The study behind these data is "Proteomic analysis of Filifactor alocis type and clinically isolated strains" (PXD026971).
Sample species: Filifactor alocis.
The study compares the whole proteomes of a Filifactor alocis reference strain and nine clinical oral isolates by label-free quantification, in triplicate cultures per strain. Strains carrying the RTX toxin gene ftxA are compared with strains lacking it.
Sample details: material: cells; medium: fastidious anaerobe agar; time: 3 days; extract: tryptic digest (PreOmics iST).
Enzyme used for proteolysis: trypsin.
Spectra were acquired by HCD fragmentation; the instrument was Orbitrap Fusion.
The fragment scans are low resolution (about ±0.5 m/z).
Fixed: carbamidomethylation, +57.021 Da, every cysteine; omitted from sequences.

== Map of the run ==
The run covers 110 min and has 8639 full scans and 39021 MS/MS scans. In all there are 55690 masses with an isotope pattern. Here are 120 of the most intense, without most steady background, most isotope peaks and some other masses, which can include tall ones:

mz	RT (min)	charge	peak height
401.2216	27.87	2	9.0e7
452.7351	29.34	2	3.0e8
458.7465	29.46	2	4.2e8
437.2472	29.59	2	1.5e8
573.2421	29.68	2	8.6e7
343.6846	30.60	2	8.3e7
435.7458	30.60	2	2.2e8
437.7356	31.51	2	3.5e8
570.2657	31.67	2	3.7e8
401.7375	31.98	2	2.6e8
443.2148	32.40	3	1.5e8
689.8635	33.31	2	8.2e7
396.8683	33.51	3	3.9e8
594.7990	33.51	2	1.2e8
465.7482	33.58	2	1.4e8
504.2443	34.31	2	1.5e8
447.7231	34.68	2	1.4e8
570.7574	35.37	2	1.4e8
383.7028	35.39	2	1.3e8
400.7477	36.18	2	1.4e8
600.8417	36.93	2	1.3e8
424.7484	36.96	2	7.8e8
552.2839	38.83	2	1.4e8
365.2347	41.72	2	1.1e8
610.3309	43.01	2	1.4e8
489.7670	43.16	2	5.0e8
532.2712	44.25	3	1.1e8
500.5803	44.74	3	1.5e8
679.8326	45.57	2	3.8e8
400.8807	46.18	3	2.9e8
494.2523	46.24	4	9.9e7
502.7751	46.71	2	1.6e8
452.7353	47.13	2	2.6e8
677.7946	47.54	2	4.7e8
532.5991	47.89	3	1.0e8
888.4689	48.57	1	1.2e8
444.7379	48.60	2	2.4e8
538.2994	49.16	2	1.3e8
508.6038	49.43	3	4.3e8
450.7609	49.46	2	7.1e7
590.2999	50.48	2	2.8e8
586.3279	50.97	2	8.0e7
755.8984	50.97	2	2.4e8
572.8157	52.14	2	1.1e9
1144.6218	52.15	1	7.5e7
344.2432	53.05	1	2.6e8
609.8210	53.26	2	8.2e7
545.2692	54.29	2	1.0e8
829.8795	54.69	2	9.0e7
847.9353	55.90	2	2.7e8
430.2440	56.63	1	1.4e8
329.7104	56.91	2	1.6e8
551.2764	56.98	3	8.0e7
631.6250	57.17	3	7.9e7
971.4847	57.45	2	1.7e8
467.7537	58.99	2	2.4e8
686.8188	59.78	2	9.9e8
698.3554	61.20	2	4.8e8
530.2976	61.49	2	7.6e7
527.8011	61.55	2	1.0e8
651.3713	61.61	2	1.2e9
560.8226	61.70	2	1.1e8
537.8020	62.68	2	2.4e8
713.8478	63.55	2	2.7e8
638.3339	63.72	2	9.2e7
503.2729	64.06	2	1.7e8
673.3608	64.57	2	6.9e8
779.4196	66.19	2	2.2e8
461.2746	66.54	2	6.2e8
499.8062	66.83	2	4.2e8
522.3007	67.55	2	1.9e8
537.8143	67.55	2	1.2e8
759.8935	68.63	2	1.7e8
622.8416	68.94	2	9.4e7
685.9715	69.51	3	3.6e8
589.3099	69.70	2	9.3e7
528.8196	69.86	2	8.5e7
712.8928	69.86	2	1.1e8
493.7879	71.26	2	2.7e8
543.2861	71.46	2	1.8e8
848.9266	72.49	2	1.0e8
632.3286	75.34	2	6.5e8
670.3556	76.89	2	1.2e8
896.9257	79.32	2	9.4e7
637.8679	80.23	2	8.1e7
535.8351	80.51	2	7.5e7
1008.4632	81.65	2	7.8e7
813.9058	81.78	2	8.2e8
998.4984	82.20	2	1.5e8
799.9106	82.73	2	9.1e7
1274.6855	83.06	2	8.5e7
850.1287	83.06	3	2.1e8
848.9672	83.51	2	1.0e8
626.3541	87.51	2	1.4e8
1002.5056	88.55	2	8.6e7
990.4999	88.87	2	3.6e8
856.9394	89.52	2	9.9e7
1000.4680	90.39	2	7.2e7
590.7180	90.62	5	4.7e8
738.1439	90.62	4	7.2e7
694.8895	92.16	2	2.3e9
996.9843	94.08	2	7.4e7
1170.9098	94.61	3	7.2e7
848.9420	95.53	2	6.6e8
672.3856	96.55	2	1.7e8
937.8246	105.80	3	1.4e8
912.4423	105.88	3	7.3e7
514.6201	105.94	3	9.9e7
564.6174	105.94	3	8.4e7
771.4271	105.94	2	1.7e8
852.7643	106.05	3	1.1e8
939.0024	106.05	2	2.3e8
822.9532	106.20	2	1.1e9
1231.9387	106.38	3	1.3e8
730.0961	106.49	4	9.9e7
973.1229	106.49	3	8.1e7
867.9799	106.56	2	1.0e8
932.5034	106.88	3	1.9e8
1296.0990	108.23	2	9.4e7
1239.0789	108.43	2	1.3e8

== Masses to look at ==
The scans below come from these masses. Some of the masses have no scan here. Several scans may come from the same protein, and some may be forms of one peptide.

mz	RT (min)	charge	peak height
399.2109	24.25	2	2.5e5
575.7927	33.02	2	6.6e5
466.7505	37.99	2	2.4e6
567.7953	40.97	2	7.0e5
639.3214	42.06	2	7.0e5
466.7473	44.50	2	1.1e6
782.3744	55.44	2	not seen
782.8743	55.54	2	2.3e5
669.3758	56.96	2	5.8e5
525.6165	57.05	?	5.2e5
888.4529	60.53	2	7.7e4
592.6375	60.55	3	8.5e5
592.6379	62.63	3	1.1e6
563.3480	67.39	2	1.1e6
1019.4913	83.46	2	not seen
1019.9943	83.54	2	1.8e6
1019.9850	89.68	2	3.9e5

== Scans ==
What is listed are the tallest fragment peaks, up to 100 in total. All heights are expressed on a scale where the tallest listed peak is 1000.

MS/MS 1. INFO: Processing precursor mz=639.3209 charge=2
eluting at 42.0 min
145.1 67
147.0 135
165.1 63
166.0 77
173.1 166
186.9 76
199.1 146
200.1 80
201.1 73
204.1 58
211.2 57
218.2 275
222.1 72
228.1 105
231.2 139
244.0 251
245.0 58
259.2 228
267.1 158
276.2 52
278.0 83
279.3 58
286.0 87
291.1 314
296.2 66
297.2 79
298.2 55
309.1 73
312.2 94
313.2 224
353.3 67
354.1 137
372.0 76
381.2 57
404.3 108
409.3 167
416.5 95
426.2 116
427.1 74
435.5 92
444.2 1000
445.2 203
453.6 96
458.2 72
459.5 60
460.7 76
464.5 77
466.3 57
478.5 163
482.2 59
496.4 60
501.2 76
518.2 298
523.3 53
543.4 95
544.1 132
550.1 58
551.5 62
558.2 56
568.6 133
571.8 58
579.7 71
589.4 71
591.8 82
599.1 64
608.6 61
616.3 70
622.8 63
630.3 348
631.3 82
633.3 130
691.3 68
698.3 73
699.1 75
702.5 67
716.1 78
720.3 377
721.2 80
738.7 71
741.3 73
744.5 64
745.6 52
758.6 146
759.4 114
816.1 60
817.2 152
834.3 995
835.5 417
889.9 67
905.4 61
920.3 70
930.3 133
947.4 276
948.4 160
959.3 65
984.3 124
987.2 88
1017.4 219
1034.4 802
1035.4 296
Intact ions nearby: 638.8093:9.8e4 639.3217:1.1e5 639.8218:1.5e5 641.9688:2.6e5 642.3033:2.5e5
Peptide: SGVSLNSDNISGK
Confidence in the match: 0.99
From: Cell division protein FtsL (HMPREF0389_00302, D6GRU6)
Identified fragments: 444.2 (b5) | 834.3 (y8) | 1034.4 (y10) | 720.3 (y7) | 630.3 (prec-H2O 2+) | 291.1 (y3) | 518.2 (y5) | 1035.4 (y10 13C) | 947.4 (y9) | 244.0 (b3) | 445.2 (b5 13C) | 948.4 (y9 13C) | 147.0 (y1) | 930.3 (y9-NH3) | 633.3 (y6) | 426.2 (b5-H2O) | 404.3 (y4) | 721.2 (y7 13C) | 501.2 (y5-NH3) | 616.3 (y6-NH3) | 145.1 (b2) | 204.1 (y2) | 558.2 (b6)

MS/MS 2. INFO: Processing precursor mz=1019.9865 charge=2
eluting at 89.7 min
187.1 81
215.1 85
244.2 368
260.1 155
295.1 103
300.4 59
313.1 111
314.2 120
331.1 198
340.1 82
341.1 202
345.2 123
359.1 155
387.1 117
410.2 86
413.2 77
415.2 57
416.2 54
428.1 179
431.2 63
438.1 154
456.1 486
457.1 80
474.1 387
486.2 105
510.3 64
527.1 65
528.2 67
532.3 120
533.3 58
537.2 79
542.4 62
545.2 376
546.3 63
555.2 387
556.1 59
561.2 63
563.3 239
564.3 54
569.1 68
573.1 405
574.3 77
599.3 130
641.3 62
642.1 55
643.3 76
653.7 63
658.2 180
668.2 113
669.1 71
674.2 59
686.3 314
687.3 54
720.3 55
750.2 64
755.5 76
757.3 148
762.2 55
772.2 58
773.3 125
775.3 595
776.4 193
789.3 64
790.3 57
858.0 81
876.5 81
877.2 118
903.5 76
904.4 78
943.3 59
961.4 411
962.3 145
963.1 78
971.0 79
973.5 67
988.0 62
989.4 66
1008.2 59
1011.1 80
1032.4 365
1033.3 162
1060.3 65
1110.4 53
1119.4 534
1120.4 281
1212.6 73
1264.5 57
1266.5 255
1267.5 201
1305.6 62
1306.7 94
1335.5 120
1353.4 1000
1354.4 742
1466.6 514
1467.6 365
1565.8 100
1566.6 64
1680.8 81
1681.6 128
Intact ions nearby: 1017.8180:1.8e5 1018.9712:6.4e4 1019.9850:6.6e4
Peptide: SN[Deamidated]GVDVISFSAGEPDFATPK
Confidence in the match: 0.98
From: Aminotransferase (HMPREF0389_01442, D6GTK4)
Identified fragments: 1353.4 (y13) | 1354.4 (y13 13C) | 775.3 (y7) | 1119.4 (y11) | 1466.6 (y14) | 456.1 (b5-H2O) | 961.4 (y9) | 573.1 (b6) | 555.2 (b6-H2O) | 474.1 (b5) | 545.2 (a6 or y5-H2O) | 244.2 (y2) | 1467.6 (y14 13C) | 1032.4 (y10) | 686.3 (b7) | 1120.4 (y11 13C) | 1266.5 (y12) | 563.3 (y5) | 341.1 (b4-H2O) | 1267.5 (y12 13C) | 331.1 (a4) | 776.4 (y7 13C) | 658.2 (a7) | 1033.3 (y10 13C) | 260.1 (b3) | 359.1 (b4) | 757.3 (y7-H2O) | 962.3 (y9 13C) | 773.3 (b8) | 345.2 (y3) | 1335.5 (y13-H2O) | 668.2 (b7-H2O or y13-H2O 2+) | 1565.8 (y15) | 1680.8 (y16) | 904.4 (y8) | 574.3 (b6 13C) | 903.5 (b9-NH3) | 989.4 (b10-H2O) | 943.3 (y9-H2O) | 1264.5 (b13) | 564.3 (y5 13C) | 416.2 (y4) | 687.3 (b7 13C)

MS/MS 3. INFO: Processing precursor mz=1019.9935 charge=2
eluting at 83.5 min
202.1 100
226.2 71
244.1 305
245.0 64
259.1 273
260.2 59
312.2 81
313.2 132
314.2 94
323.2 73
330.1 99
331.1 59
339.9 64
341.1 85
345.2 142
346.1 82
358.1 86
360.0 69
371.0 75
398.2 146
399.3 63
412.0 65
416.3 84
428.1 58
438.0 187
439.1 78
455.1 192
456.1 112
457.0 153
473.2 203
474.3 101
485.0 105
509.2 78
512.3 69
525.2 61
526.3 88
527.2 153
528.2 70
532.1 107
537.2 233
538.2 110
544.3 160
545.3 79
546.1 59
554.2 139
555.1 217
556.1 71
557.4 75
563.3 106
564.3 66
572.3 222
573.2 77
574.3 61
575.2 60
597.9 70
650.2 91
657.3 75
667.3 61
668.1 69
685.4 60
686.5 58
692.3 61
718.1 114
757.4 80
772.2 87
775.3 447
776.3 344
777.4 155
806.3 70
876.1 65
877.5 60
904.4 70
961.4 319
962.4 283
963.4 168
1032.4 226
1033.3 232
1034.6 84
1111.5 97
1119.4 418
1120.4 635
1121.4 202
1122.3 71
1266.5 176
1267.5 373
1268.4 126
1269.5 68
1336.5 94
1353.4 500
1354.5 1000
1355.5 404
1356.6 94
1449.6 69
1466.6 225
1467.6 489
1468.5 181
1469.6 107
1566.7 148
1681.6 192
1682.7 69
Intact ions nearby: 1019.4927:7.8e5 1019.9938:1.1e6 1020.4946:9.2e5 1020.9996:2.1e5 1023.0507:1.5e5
Peptide: SNGVDVISFSAGEPDFATPK isolated at M+1
Confidence in the match: 0.99
From: Aminotransferase (HMPREF0389_01442, D6GTK4)
Identified fragments: 1353.4 (y13) | 775.3 (y7) | 1119.4 (y11) | 961.4 (y9) | 244.1 (y2) | 259.1 (b3) | 1032.4 (y10) | 1466.6 (y14) | 572.3 (b6) | 555.1 (b6-NH3) | 473.2 (b5) | 455.1 (b5-H2O) | 1266.5 (y12) | 544.3 (a6) | 398.2 (y4-H2O) | 345.2 (y3) | 554.2 (b6-H2O) | 563.3 (y5) | 202.1 (b2) | 330.1 (a4) | 1336.5 (y13-NH3) | 772.2 (b8) | 358.1 (b4) | 341.1 (b4-NH3) | 416.3 (y4) | 757.4 (y7-H2O) | 573.2 (b6 13C) | 657.3 (a7) | 556.1 (b6-NH3 13C) | 226.2 (y2-H2O) | 904.4 (y8) | 1449.6 (y14-NH3) | 339.9 (b4-H2O) | 667.3 (b7-H2O) | 685.4 (b7)

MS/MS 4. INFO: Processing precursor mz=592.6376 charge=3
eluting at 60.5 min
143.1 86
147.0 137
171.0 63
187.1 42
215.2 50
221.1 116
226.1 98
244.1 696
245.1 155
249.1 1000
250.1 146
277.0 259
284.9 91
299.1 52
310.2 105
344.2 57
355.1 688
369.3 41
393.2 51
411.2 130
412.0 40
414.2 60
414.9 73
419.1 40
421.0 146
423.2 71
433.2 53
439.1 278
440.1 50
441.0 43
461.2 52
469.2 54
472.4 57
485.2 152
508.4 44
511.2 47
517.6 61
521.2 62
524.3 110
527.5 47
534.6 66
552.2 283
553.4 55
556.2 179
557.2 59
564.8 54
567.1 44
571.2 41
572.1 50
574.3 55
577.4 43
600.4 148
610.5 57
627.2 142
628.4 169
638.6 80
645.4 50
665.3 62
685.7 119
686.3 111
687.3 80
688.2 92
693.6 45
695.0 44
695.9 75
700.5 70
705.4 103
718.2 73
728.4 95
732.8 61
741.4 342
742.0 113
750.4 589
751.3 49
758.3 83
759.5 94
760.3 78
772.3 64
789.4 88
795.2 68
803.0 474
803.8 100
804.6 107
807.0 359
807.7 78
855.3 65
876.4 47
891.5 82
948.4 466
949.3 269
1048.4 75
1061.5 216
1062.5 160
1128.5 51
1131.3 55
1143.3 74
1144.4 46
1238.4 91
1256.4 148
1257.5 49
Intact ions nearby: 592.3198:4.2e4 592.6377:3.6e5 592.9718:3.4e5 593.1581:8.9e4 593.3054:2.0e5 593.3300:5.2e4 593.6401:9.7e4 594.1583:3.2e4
Peptide: YLEDGHIGYTAAAGLPK
Confidence in the match: 0.99
From: Aminotransferase (HMPREF0389_01442, D6GTK4)
Identified fragments: 249.1 (a2) | 244.1 (y2) | 750.4 (y15 2+) | 948.4 (y10) | 807.0 (y16 2+) | 741.4 (y15-H2O 2+) | 949.3 (y10 13C) | 277.0 (b2) | 1061.5 (y11) | 556.2 (y6) | 628.4 (y13 2+) | 1062.5 (y11 13C) | 485.2 (y5) | 627.2 (y7) | 147.0 (y1) | 685.7 (y14 2+) | 226.1 (y2-H2O) | 728.4 (y8) | 891.5 (y9) | 1048.4 (b9) | 521.2 (b4) | 414.2 (y4) | 557.2 (y6 13C)

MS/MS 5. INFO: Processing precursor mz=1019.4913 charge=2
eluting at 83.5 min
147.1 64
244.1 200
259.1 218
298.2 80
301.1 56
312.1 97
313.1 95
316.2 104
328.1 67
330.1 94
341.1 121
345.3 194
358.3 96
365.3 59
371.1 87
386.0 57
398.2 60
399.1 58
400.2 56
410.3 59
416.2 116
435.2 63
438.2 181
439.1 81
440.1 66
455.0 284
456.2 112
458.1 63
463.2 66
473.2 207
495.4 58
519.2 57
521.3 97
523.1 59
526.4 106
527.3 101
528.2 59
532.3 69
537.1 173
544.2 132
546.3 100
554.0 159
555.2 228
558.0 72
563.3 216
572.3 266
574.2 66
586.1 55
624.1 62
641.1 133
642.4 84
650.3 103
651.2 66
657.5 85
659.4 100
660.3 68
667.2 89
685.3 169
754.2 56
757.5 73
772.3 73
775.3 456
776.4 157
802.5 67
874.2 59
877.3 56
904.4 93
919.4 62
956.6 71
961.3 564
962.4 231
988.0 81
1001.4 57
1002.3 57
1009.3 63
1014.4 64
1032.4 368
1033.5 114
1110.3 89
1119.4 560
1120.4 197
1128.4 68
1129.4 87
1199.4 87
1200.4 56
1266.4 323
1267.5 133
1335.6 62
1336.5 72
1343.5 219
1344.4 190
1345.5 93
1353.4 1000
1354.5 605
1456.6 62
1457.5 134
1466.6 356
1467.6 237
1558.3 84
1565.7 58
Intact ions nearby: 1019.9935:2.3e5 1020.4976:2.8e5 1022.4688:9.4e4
Compared with scan 2, the neutral mass is about 0.99 Da lighter. The peaks in common include that scan's y8, y9, y10, y11, y12, y13, y14 and y15.
Peptide: SNGVDVISFSAGEPDFATPK
Confidence in the match: 0.99
From: Aminotransferase (HMPREF0389_01442, D6GTK4)
Identified fragments: 1353.4 (y13) | 1354.5 (y13 13C) | 961.3 (y9) | 1119.4 (y11) | 775.3 (y7) | 1032.4 (y10) | 1466.6 (y14) | 1266.4 (y12) | 455.0 (b5-H2O) | 572.3 (b6) | 1467.6 (y14 13C) | 962.4 (y9 13C) | 555.2 (b6-NH3) | 1343.5 (b14-NH3) | 259.1 (b3) | 563.3 (y5) | 473.2 (b5) | 244.1 (y2) | 1120.4 (y11 13C) | 345.3 (y3) | 1344.4 (b14-NH3 13C) | 685.3 (b7) | 554.0 (b6-H2O) | 776.4 (y7 13C) | 1457.5 (b15-H2O) | 1267.5 (y12 13C) | 544.2 (a6) | 341.1 (b4-NH3) | 416.2 (y4) | 1033.5 (y10 13C) | 546.3 (y5-NH3) | 358.3 (b4) | 330.1 (a4) | 904.4 (y8) | 667.2 (b7-H2O) | 772.3 (b8) | 1336.5 (y13-NH3) | 328.1 (y3-NH3) | 147.1 (y1) | 1014.4 (y10-H2O) | 919.4 (b9) | 1335.6 (y13-H2O) | 398.2 (y4-H2O) | 1565.7 (y15) | 754.2 (b8-H2O)

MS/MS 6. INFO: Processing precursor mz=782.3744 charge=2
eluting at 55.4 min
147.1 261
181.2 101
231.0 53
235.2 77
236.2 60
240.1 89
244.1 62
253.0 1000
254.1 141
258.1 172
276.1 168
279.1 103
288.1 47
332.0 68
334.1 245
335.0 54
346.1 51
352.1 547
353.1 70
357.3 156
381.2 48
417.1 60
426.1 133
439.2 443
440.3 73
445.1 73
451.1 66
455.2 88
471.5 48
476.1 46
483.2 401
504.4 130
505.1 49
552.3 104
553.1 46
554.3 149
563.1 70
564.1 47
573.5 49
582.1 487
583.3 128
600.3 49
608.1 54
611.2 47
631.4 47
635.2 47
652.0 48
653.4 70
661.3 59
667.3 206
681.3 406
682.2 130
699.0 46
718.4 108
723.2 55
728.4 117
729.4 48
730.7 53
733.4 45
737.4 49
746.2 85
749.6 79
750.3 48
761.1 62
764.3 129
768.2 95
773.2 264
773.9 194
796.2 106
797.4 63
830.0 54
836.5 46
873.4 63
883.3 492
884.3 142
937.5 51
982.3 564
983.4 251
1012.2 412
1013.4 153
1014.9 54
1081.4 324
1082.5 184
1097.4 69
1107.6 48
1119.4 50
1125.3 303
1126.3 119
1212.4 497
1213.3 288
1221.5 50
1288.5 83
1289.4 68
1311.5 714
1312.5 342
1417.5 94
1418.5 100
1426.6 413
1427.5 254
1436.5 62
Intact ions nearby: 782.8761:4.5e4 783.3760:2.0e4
Peptide: HDVMVVSDEIYEK
Confidence in the match: 0.99
From: Aminotransferase (HMPREF0389_01442, D6GTK4)
Identified fragments: 253.0 (b2) | 1311.5 (y11) | 982.3 (y8) | 352.1 (b3) | 1212.4 (y10) | 883.3 (y7) | 582.1 (b5) | 439.2 (y3) | 1426.6 (y12) | 1012.2 (b9) | 681.3 (y5 or b6) | 483.2 (b4) | 1312.5 (y11 13C) | 1081.4 (y9) | 1125.3 (b10) | 1213.3 (y10 13C) | 773.2 (prec-H2O 2+) | 147.1 (y1) | 1427.5 (y12 13C) | 983.4 (y8 13C) | 334.1 (b3-H2O) | 1082.5 (y9 13C) | 258.1 (y2-H2O) | 276.1 (y2) | 1013.4 (b9 13C) | 554.3 (a5 or b10-H2O 2+) | 884.3 (y7 13C) | 583.3 (b5 13C) | 1126.3 (b10 13C) | 796.2 (y6) | 552.3 (y4) | 1418.5 (b12 13C) | 768.2 (b7) | 1417.5 (b12) | 455.2 (a4) | 1288.5 (b11) | 235.2 (b2-H2O) | 440.3 (y3 13C) | 353.1 (b3 13C) | 1097.4 (a10) | 1289.4 (b11 13C) | 750.3 (b7-H2O) | 553.1 (y4 13C)

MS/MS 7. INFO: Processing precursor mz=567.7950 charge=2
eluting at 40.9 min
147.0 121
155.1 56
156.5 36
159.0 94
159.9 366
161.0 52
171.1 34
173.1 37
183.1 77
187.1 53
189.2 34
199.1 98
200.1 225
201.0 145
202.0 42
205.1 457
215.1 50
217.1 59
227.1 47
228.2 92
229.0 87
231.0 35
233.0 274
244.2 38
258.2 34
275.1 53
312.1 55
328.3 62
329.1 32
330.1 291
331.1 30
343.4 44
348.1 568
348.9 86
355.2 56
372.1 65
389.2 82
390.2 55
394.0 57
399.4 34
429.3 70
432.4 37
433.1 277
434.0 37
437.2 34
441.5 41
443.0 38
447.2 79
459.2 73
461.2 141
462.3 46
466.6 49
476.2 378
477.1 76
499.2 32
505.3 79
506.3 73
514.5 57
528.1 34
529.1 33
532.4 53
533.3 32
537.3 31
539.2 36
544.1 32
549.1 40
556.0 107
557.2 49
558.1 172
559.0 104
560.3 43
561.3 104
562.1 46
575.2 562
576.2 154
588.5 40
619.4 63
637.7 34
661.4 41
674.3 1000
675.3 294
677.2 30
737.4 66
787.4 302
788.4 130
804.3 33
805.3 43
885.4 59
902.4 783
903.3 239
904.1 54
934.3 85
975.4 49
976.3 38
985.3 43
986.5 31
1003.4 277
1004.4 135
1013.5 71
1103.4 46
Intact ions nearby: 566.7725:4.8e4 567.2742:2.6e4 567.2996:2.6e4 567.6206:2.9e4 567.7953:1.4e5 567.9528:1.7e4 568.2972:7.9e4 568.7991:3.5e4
Peptide: MTDIVVSNGAK
Confidence in the match: 0.99
From: Aminotransferase (HMPREF0389_01442, D6GTK4)
Identified fragments: 674.3 (y7) | 902.4 (y9) | 348.1 (b3) | 575.2 (y6) | 205.1 (a2) | 476.2 (y5) | 787.4 (y8) | 675.3 (y7 13C) | 330.1 (b3-H2O) | 433.1 (a4) | 1003.4 (y10) | 233.0 (b2) | 903.3 (y9 13C) | 200.1 (y2-H2O) | 576.2 (y6 13C) | 461.2 (b4) | 1004.4 (y10 13C) | 788.4 (y8 13C) | 147.0 (y1) | 389.2 (y4) | 477.1 (y5 13C) | 372.1 (y4-NH3) | 885.4 (y9-NH3) | 275.1 (y3) | 462.3 (b4 13C) | 560.3 (b5) | 443.0 (b4-H2O)

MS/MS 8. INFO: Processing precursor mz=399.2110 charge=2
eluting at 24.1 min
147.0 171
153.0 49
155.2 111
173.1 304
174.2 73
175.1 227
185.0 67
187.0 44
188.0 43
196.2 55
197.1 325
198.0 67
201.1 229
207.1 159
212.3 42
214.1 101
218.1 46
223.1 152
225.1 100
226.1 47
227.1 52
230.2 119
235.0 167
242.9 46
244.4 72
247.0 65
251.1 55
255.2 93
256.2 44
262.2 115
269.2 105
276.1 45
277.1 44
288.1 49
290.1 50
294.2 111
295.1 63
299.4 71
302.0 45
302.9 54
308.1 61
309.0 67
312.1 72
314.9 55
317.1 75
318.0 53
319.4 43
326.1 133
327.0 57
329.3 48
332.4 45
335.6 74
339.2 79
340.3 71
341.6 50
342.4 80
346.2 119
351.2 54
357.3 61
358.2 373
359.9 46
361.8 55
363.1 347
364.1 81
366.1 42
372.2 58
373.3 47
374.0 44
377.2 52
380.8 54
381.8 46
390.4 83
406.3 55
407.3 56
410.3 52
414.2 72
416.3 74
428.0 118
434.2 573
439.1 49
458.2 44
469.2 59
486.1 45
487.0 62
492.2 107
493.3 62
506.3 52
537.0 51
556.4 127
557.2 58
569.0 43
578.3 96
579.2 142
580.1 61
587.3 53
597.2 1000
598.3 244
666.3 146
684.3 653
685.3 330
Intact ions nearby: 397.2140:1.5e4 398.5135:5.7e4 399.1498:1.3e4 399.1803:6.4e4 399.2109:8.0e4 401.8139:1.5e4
Peptide: LSYATSR
Confidence in the match: 0.99
From: Aminotransferase (HMPREF0389_01442, D6GTK4)
Identified fragments: 597.2 (y5) | 684.3 (y6) | 434.2 (y4) | 363.1 (y3) | 685.3 (y6 13C) | 173.1 (a2) | 598.3 (y5 13C) | 201.1 (b2) | 175.1 (y1) | 346.2 (b3-H2O or y3-NH3) | 262.2 (y2) | 390.4 (prec-H2O 2+)

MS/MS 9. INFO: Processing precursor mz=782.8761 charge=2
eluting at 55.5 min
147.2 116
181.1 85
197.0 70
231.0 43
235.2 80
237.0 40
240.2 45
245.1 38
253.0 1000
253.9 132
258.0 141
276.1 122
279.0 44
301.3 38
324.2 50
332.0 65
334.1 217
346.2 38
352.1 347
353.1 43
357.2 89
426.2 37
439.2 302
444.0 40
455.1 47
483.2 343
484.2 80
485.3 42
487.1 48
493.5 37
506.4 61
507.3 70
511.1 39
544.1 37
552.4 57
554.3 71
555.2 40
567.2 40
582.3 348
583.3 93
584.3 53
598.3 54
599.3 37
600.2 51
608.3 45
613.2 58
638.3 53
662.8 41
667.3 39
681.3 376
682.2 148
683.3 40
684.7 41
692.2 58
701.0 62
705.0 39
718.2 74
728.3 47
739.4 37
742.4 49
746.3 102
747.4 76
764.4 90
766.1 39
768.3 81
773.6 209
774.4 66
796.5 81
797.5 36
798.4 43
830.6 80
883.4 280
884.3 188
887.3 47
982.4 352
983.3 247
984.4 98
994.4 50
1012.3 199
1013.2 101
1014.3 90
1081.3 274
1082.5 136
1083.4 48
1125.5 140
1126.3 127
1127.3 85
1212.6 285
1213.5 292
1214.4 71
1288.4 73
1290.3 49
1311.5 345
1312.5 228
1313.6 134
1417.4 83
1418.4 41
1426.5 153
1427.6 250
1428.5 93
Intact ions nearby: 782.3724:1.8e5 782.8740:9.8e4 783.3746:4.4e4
Peptide: HDVMVVSDEIYEK isolated at M+1
Confidence in the match: 0.99
From: Aminotransferase (HMPREF0389_01442, D6GTK4)
Identified fragments: 253.0 (b2) | 681.3 (y5 or b6) | 982.4 (y8) | 582.3 (b5) | 352.1 (b3) | 1311.5 (y11) | 483.2 (b4) | 439.2 (y3) | 1212.6 (y10) | 883.4 (y7) | 983.3 (y8 13C) | 1312.5 (y11 13C) | 334.1 (b3-H2O) | 773.6 (prec-H2O 2+) | 1012.3 (b9) | 884.3 (y7 13C) | 1426.5 (y12) | 258.0 (y2-H2O) | 1125.5 (b10) | 276.1 (y2) | 147.2 (y1) | 1013.2 (b9 13C) | 583.3 (b5 13C) | 796.5 (y6) | 768.3 (b7) | 235.2 (b2-H2O) | 484.2 (b4 13C) | 554.3 (a5) | 552.4 (y4) | 994.4 (b9-H2O) | 324.2 (a3) | 455.1 (a4) | 353.1 (b3 13C) | 797.5 (y6 13C)

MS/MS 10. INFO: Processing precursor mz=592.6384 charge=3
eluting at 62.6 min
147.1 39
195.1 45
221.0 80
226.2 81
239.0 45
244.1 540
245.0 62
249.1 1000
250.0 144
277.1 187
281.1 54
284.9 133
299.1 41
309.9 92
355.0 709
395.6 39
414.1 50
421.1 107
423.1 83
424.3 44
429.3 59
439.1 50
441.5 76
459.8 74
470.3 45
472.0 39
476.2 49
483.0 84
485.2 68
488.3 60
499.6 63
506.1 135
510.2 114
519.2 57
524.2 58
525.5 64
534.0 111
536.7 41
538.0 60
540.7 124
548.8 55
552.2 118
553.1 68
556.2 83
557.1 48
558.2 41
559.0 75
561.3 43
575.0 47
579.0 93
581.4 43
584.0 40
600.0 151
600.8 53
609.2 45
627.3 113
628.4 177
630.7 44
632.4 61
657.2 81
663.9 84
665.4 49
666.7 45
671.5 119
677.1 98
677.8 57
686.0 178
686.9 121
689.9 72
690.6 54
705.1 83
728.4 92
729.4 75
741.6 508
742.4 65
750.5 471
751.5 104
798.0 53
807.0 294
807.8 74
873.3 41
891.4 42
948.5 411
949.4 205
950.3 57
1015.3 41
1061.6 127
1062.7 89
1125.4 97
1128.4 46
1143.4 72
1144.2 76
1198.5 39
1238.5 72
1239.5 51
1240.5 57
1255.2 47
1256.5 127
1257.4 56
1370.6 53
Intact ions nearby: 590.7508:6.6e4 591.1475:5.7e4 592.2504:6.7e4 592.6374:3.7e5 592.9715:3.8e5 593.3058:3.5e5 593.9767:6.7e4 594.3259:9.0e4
The same precursor as scan 4, but 2 min later. The peaks in common include that scan's y8, y9, y10, y11, y13 2+, y14 2+, y15 2+ and y16 2+.
Peptide: YLEDGHIGYTAAAGLPK
Confidence in the match: 0.99
From: Aminotransferase (HMPREF0389_01442, D6GTK4)
Identified fragments: 249.1 (a2) | 244.1 (y2) | 741.6 (y15-H2O 2+) | 750.5 (y15 2+) | 948.5 (y10) | 807.0 (y16 2+) | 949.4 (y10 13C) | 277.1 (b2) | 686.0 (y14 2+) | 628.4 (y13 2+) | 600.0 (y12 2+) | 1061.6 (y11) | 627.3 (y7) | 728.4 (y8) | 1062.7 (y11 13C) | 556.2 (y6) | 485.2 (y5) | 1370.6 (y14) | 414.1 (y4) | 891.4 (y9) | 147.1 (y1) | 1198.5 (y12)

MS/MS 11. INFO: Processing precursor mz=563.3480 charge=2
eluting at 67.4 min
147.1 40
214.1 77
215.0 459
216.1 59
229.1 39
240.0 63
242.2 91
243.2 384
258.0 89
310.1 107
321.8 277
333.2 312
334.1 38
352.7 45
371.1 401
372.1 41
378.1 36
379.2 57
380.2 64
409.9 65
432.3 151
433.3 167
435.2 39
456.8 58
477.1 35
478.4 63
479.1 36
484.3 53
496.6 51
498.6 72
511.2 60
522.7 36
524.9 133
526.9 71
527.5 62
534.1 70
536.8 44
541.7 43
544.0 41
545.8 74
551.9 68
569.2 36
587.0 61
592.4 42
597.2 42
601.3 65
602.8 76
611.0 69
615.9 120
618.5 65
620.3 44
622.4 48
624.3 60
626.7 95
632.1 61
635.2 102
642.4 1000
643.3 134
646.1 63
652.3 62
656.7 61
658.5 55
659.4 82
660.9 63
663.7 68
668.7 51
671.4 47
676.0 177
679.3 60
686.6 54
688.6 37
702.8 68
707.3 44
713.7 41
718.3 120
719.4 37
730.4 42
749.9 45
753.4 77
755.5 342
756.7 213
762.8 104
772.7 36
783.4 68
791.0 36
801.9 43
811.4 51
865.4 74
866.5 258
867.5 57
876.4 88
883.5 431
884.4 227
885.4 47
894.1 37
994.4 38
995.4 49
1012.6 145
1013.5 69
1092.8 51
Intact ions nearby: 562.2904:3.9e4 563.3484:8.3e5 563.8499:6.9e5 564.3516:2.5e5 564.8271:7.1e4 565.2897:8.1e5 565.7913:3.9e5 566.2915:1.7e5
Peptide: IEQLPLVSVK
Confidence in the match: 0.99
From: Aminotransferase (HMPREF0389_01442, D6GTK4)
Identified fragments: 642.4 (y6) | 215.0 (a2) | 883.5 (y8) | 371.1 (b3) | 243.2 (b2) | 755.5 (y7) | 333.2 (y3) | 321.8 (y6 2+) | 866.5 (y8-NH3) | 884.4 (y8 13C) | 433.3 (y8-H2O 2+) | 432.3 (y4) | 1012.6 (y9) | 643.3 (y6 13C) | 1013.5 (y9 13C) | 867.5 (y8-NH3 13C) | 484.3 (b4) | 372.1 (b3 13C) | 147.1 (y1) | 229.1 (y2-NH3)

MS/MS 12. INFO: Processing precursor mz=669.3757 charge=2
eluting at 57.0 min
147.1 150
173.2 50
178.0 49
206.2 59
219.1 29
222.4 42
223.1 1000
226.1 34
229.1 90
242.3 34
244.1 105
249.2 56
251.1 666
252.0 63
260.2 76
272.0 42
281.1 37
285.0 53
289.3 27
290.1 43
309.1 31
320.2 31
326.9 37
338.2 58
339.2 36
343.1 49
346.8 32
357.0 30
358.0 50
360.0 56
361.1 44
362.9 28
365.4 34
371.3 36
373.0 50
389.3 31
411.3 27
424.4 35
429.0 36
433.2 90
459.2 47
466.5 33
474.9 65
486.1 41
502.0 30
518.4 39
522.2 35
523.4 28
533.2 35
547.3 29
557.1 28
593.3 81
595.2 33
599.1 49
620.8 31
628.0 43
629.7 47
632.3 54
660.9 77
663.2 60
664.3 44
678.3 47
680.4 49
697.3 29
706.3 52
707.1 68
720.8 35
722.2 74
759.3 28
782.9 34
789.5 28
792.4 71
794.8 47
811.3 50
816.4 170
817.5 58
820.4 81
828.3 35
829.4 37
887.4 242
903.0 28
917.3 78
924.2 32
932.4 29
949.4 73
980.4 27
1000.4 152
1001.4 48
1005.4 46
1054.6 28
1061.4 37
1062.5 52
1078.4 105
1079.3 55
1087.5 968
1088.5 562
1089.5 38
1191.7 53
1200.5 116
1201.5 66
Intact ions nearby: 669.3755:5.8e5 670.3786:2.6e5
Peptide: HISIAALNEEIK
Confidence in the match: 0.99
From: Aminotransferase (HMPREF0389_01442, D6GTK4)
Identified fragments: 223.1 (a2) | 1087.5 (y10) | 251.1 (b2) | 1088.5 (y10 13C) | 887.4 (y8) | 816.4 (y7) | 1000.4 (y9) | 147.1 (y1) | 1200.5 (y11) | 1078.4 (b10) | 433.2 (b4-H2O) | 820.4 (b8) | 593.3 (b6) | 260.2 (y2) | 949.4 (b9) | 792.4 (a8) | 1201.5 (y11 13C) | 817.5 (y7 13C) | 338.2 (b3) | 1079.3 (b10 13C) | 632.3 (y5) | 1191.7 (b11) | 706.3 (b7) | 1001.4 (y9 13C) | 522.2 (b5) | 389.3 (y3) | 932.4 (b9-NH3)

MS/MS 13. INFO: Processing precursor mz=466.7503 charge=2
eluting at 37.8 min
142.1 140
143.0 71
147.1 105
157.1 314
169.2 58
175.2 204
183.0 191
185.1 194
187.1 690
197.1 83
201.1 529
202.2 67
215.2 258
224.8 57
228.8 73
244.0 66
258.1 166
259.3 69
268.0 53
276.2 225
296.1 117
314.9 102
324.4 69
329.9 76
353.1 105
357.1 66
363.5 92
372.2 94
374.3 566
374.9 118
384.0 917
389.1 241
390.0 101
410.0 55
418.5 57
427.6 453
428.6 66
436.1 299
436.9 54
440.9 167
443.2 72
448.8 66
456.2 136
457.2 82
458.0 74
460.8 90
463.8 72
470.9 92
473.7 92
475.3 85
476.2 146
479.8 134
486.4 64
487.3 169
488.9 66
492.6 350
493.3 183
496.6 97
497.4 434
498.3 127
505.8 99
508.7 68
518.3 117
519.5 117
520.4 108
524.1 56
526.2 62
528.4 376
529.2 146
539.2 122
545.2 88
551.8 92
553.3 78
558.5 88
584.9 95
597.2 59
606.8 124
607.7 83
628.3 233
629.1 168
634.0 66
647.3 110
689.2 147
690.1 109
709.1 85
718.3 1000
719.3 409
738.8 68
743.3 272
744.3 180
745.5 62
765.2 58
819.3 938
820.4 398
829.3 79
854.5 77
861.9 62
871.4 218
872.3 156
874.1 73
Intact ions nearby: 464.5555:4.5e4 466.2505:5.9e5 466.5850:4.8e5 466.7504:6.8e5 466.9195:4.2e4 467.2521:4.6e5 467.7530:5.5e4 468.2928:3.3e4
Peptide: ITAEELEK
Confidence in the match: 0.95
From: Aminotransferase (HMPREF0389_01442, D6GTK4)
Identified fragments: 718.3 (y6) | 819.3 (y7) | 187.1 (a2) | 719.3 (y6 13C) | 820.4 (y7 13C) | 215.2 (b2) | 389.1 (y3) | 276.2 (y2) | 258.1 (a3 or y2-H2O) | 518.3 (y4) | 647.3 (y5) | 147.1 (y1) | 372.2 (y3-NH3) | 197.1 (b2-H2O) | 526.2 (b5-H2O) | 268.0 (b3-H2O)

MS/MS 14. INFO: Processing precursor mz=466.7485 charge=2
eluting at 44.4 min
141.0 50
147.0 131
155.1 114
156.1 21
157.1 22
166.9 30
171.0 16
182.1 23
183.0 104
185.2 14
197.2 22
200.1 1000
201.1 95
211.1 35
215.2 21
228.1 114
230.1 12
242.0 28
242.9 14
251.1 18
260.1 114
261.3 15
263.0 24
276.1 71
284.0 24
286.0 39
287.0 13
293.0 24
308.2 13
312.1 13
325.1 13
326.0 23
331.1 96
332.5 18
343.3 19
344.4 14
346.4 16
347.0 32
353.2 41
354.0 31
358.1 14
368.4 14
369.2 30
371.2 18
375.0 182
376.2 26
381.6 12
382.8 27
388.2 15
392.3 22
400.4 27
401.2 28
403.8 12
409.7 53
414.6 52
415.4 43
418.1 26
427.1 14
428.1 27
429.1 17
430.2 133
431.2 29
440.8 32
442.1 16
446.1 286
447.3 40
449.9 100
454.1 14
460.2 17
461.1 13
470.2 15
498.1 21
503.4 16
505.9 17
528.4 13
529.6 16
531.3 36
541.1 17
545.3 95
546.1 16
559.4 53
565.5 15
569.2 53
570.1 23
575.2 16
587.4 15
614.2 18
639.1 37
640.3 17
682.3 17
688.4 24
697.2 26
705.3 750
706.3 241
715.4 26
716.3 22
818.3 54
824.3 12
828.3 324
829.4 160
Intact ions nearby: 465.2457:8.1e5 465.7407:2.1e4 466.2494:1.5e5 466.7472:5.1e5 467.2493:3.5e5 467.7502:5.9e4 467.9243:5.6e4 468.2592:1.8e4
Peptide: NICDVAIK
Confidence in the match: 0.99
From: Aminotransferase (HMPREF0389_01442, D6GTK4)
Identified fragments: 200.1 (a2) | 705.3 (y6) | 706.3 (y6 13C) | 430.2 (y4) | 147.0 (y1) | 260.1 (y2) | 228.1 (b2) | 331.1 (y3) | 545.3 (y5) | 818.3 (y7) | 353.2 (y6 2+) | 431.2 (y4 13C) | 688.4 (y6-NH3)

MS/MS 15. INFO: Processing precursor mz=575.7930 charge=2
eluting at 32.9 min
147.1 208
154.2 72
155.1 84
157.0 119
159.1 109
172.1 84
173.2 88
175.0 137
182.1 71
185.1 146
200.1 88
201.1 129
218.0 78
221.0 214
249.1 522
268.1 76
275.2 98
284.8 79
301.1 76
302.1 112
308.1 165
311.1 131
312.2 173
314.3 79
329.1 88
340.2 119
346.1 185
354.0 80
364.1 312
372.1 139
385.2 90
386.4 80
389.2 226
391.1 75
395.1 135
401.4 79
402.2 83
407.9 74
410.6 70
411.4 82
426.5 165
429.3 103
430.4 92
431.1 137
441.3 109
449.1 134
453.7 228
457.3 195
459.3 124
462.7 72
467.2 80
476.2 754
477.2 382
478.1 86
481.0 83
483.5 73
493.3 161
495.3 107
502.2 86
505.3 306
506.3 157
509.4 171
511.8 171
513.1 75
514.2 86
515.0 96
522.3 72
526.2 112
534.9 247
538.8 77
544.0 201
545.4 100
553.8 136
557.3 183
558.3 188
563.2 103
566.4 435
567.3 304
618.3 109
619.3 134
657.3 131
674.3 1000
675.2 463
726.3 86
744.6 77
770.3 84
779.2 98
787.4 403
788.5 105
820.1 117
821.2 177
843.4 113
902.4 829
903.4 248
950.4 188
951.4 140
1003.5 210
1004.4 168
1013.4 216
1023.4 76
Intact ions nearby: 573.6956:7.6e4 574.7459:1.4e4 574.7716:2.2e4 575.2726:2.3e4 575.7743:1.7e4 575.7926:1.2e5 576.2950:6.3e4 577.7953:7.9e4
Relative to scan 7, this peptide measures about 16.00 Da heavier. Recurring here: scan 7's y1, y3, y4, y5, y7, y8, y9 and y10. Moved by the same mass: that scan's b2 to 249.1, b3 to 364.1.
Peptide: M[Oxidation]TDIVVSNGAK
Confidence in the match: 0.99
From: Aminotransferase (HMPREF0389_01442, D6GTK4)
Identified fragments: 674.3 (y7) | 902.4 (y9) | 476.2 (y5) | 249.1 (b2) | 566.4 (prec-H2O 2+) | 787.4 (y8) | 364.1 (b3) | 903.4 (y9 13C) | 389.2 (y4) | 221.0 (a2) | 1003.5 (y10) | 147.1 (y1) | 558.3 (y6-NH3 or b5-H2O) | 346.1 (b3-H2O) | 657.3 (y7-NH3 or b6-H2O) | 201.1 (y2-NH3) | 788.5 (y8 13C) | 275.2 (y3) | 200.1 (y2-H2O) | 502.2 (y10 2+) | 218.0 (y2)

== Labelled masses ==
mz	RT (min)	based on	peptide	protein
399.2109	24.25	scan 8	LSYATSR	Aminotransferase (D6GTK4)
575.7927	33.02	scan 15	M[Oxidation]TDIVVSNGAK	Aminotransferase (D6GTK4)
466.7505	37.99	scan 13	ITAEELEK	Aminotransferase (D6GTK4)
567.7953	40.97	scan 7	MTDIVVSNGAK	Aminotransferase (D6GTK4)
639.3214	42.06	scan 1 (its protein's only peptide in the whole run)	SGVSLNSDNISGK	Cell division protein FtsL (D6GRU6) (rests on one peptide)
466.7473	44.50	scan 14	NICDVAIK	Aminotransferase (D6GTK4)
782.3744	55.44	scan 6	HDVMVVSDEIYEK	Aminotransferase (D6GTK4)
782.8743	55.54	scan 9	HDVMVVSDEIYEK isolated at M+1	Aminotransferase (D6GTK4)
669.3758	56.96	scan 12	HISIAALNEEIK	Aminotransferase (D6GTK4)
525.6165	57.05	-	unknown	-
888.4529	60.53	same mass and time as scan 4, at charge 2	YLEDGHIGYTAAAGLPK	Aminotransferase (D6GTK4)
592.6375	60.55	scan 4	YLEDGHIGYTAAAGLPK	Aminotransferase (D6GTK4)
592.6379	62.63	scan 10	YLEDGHIGYTAAAGLPK	Aminotransferase (D6GTK4)
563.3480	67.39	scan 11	IEQLPLVSVK	Aminotransferase (D6GTK4)
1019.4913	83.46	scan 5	SNGVDVISFSAGEPDFATPK	Aminotransferase (D6GTK4)
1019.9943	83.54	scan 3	SNGVDVISFSAGEPDFATPK isolated at M+1	Aminotransferase (D6GTK4)
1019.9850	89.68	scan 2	SN[Deamidated]GVDVISFSAGEPDFATPK	Aminotransferase (D6GTK4)

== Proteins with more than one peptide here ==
- Scans 2, 3, 4, 5, 6, 7, 8, 9, 10, 11, 12, 13, 14 and 15: 9 peptides of Aminotransferase (HMPREF0389_01442, D6GTK4). These scans cover residues 27-71, 90-100, 151-158, 195-207, 214-225, 306-315 and 372-378 of its 397 residues.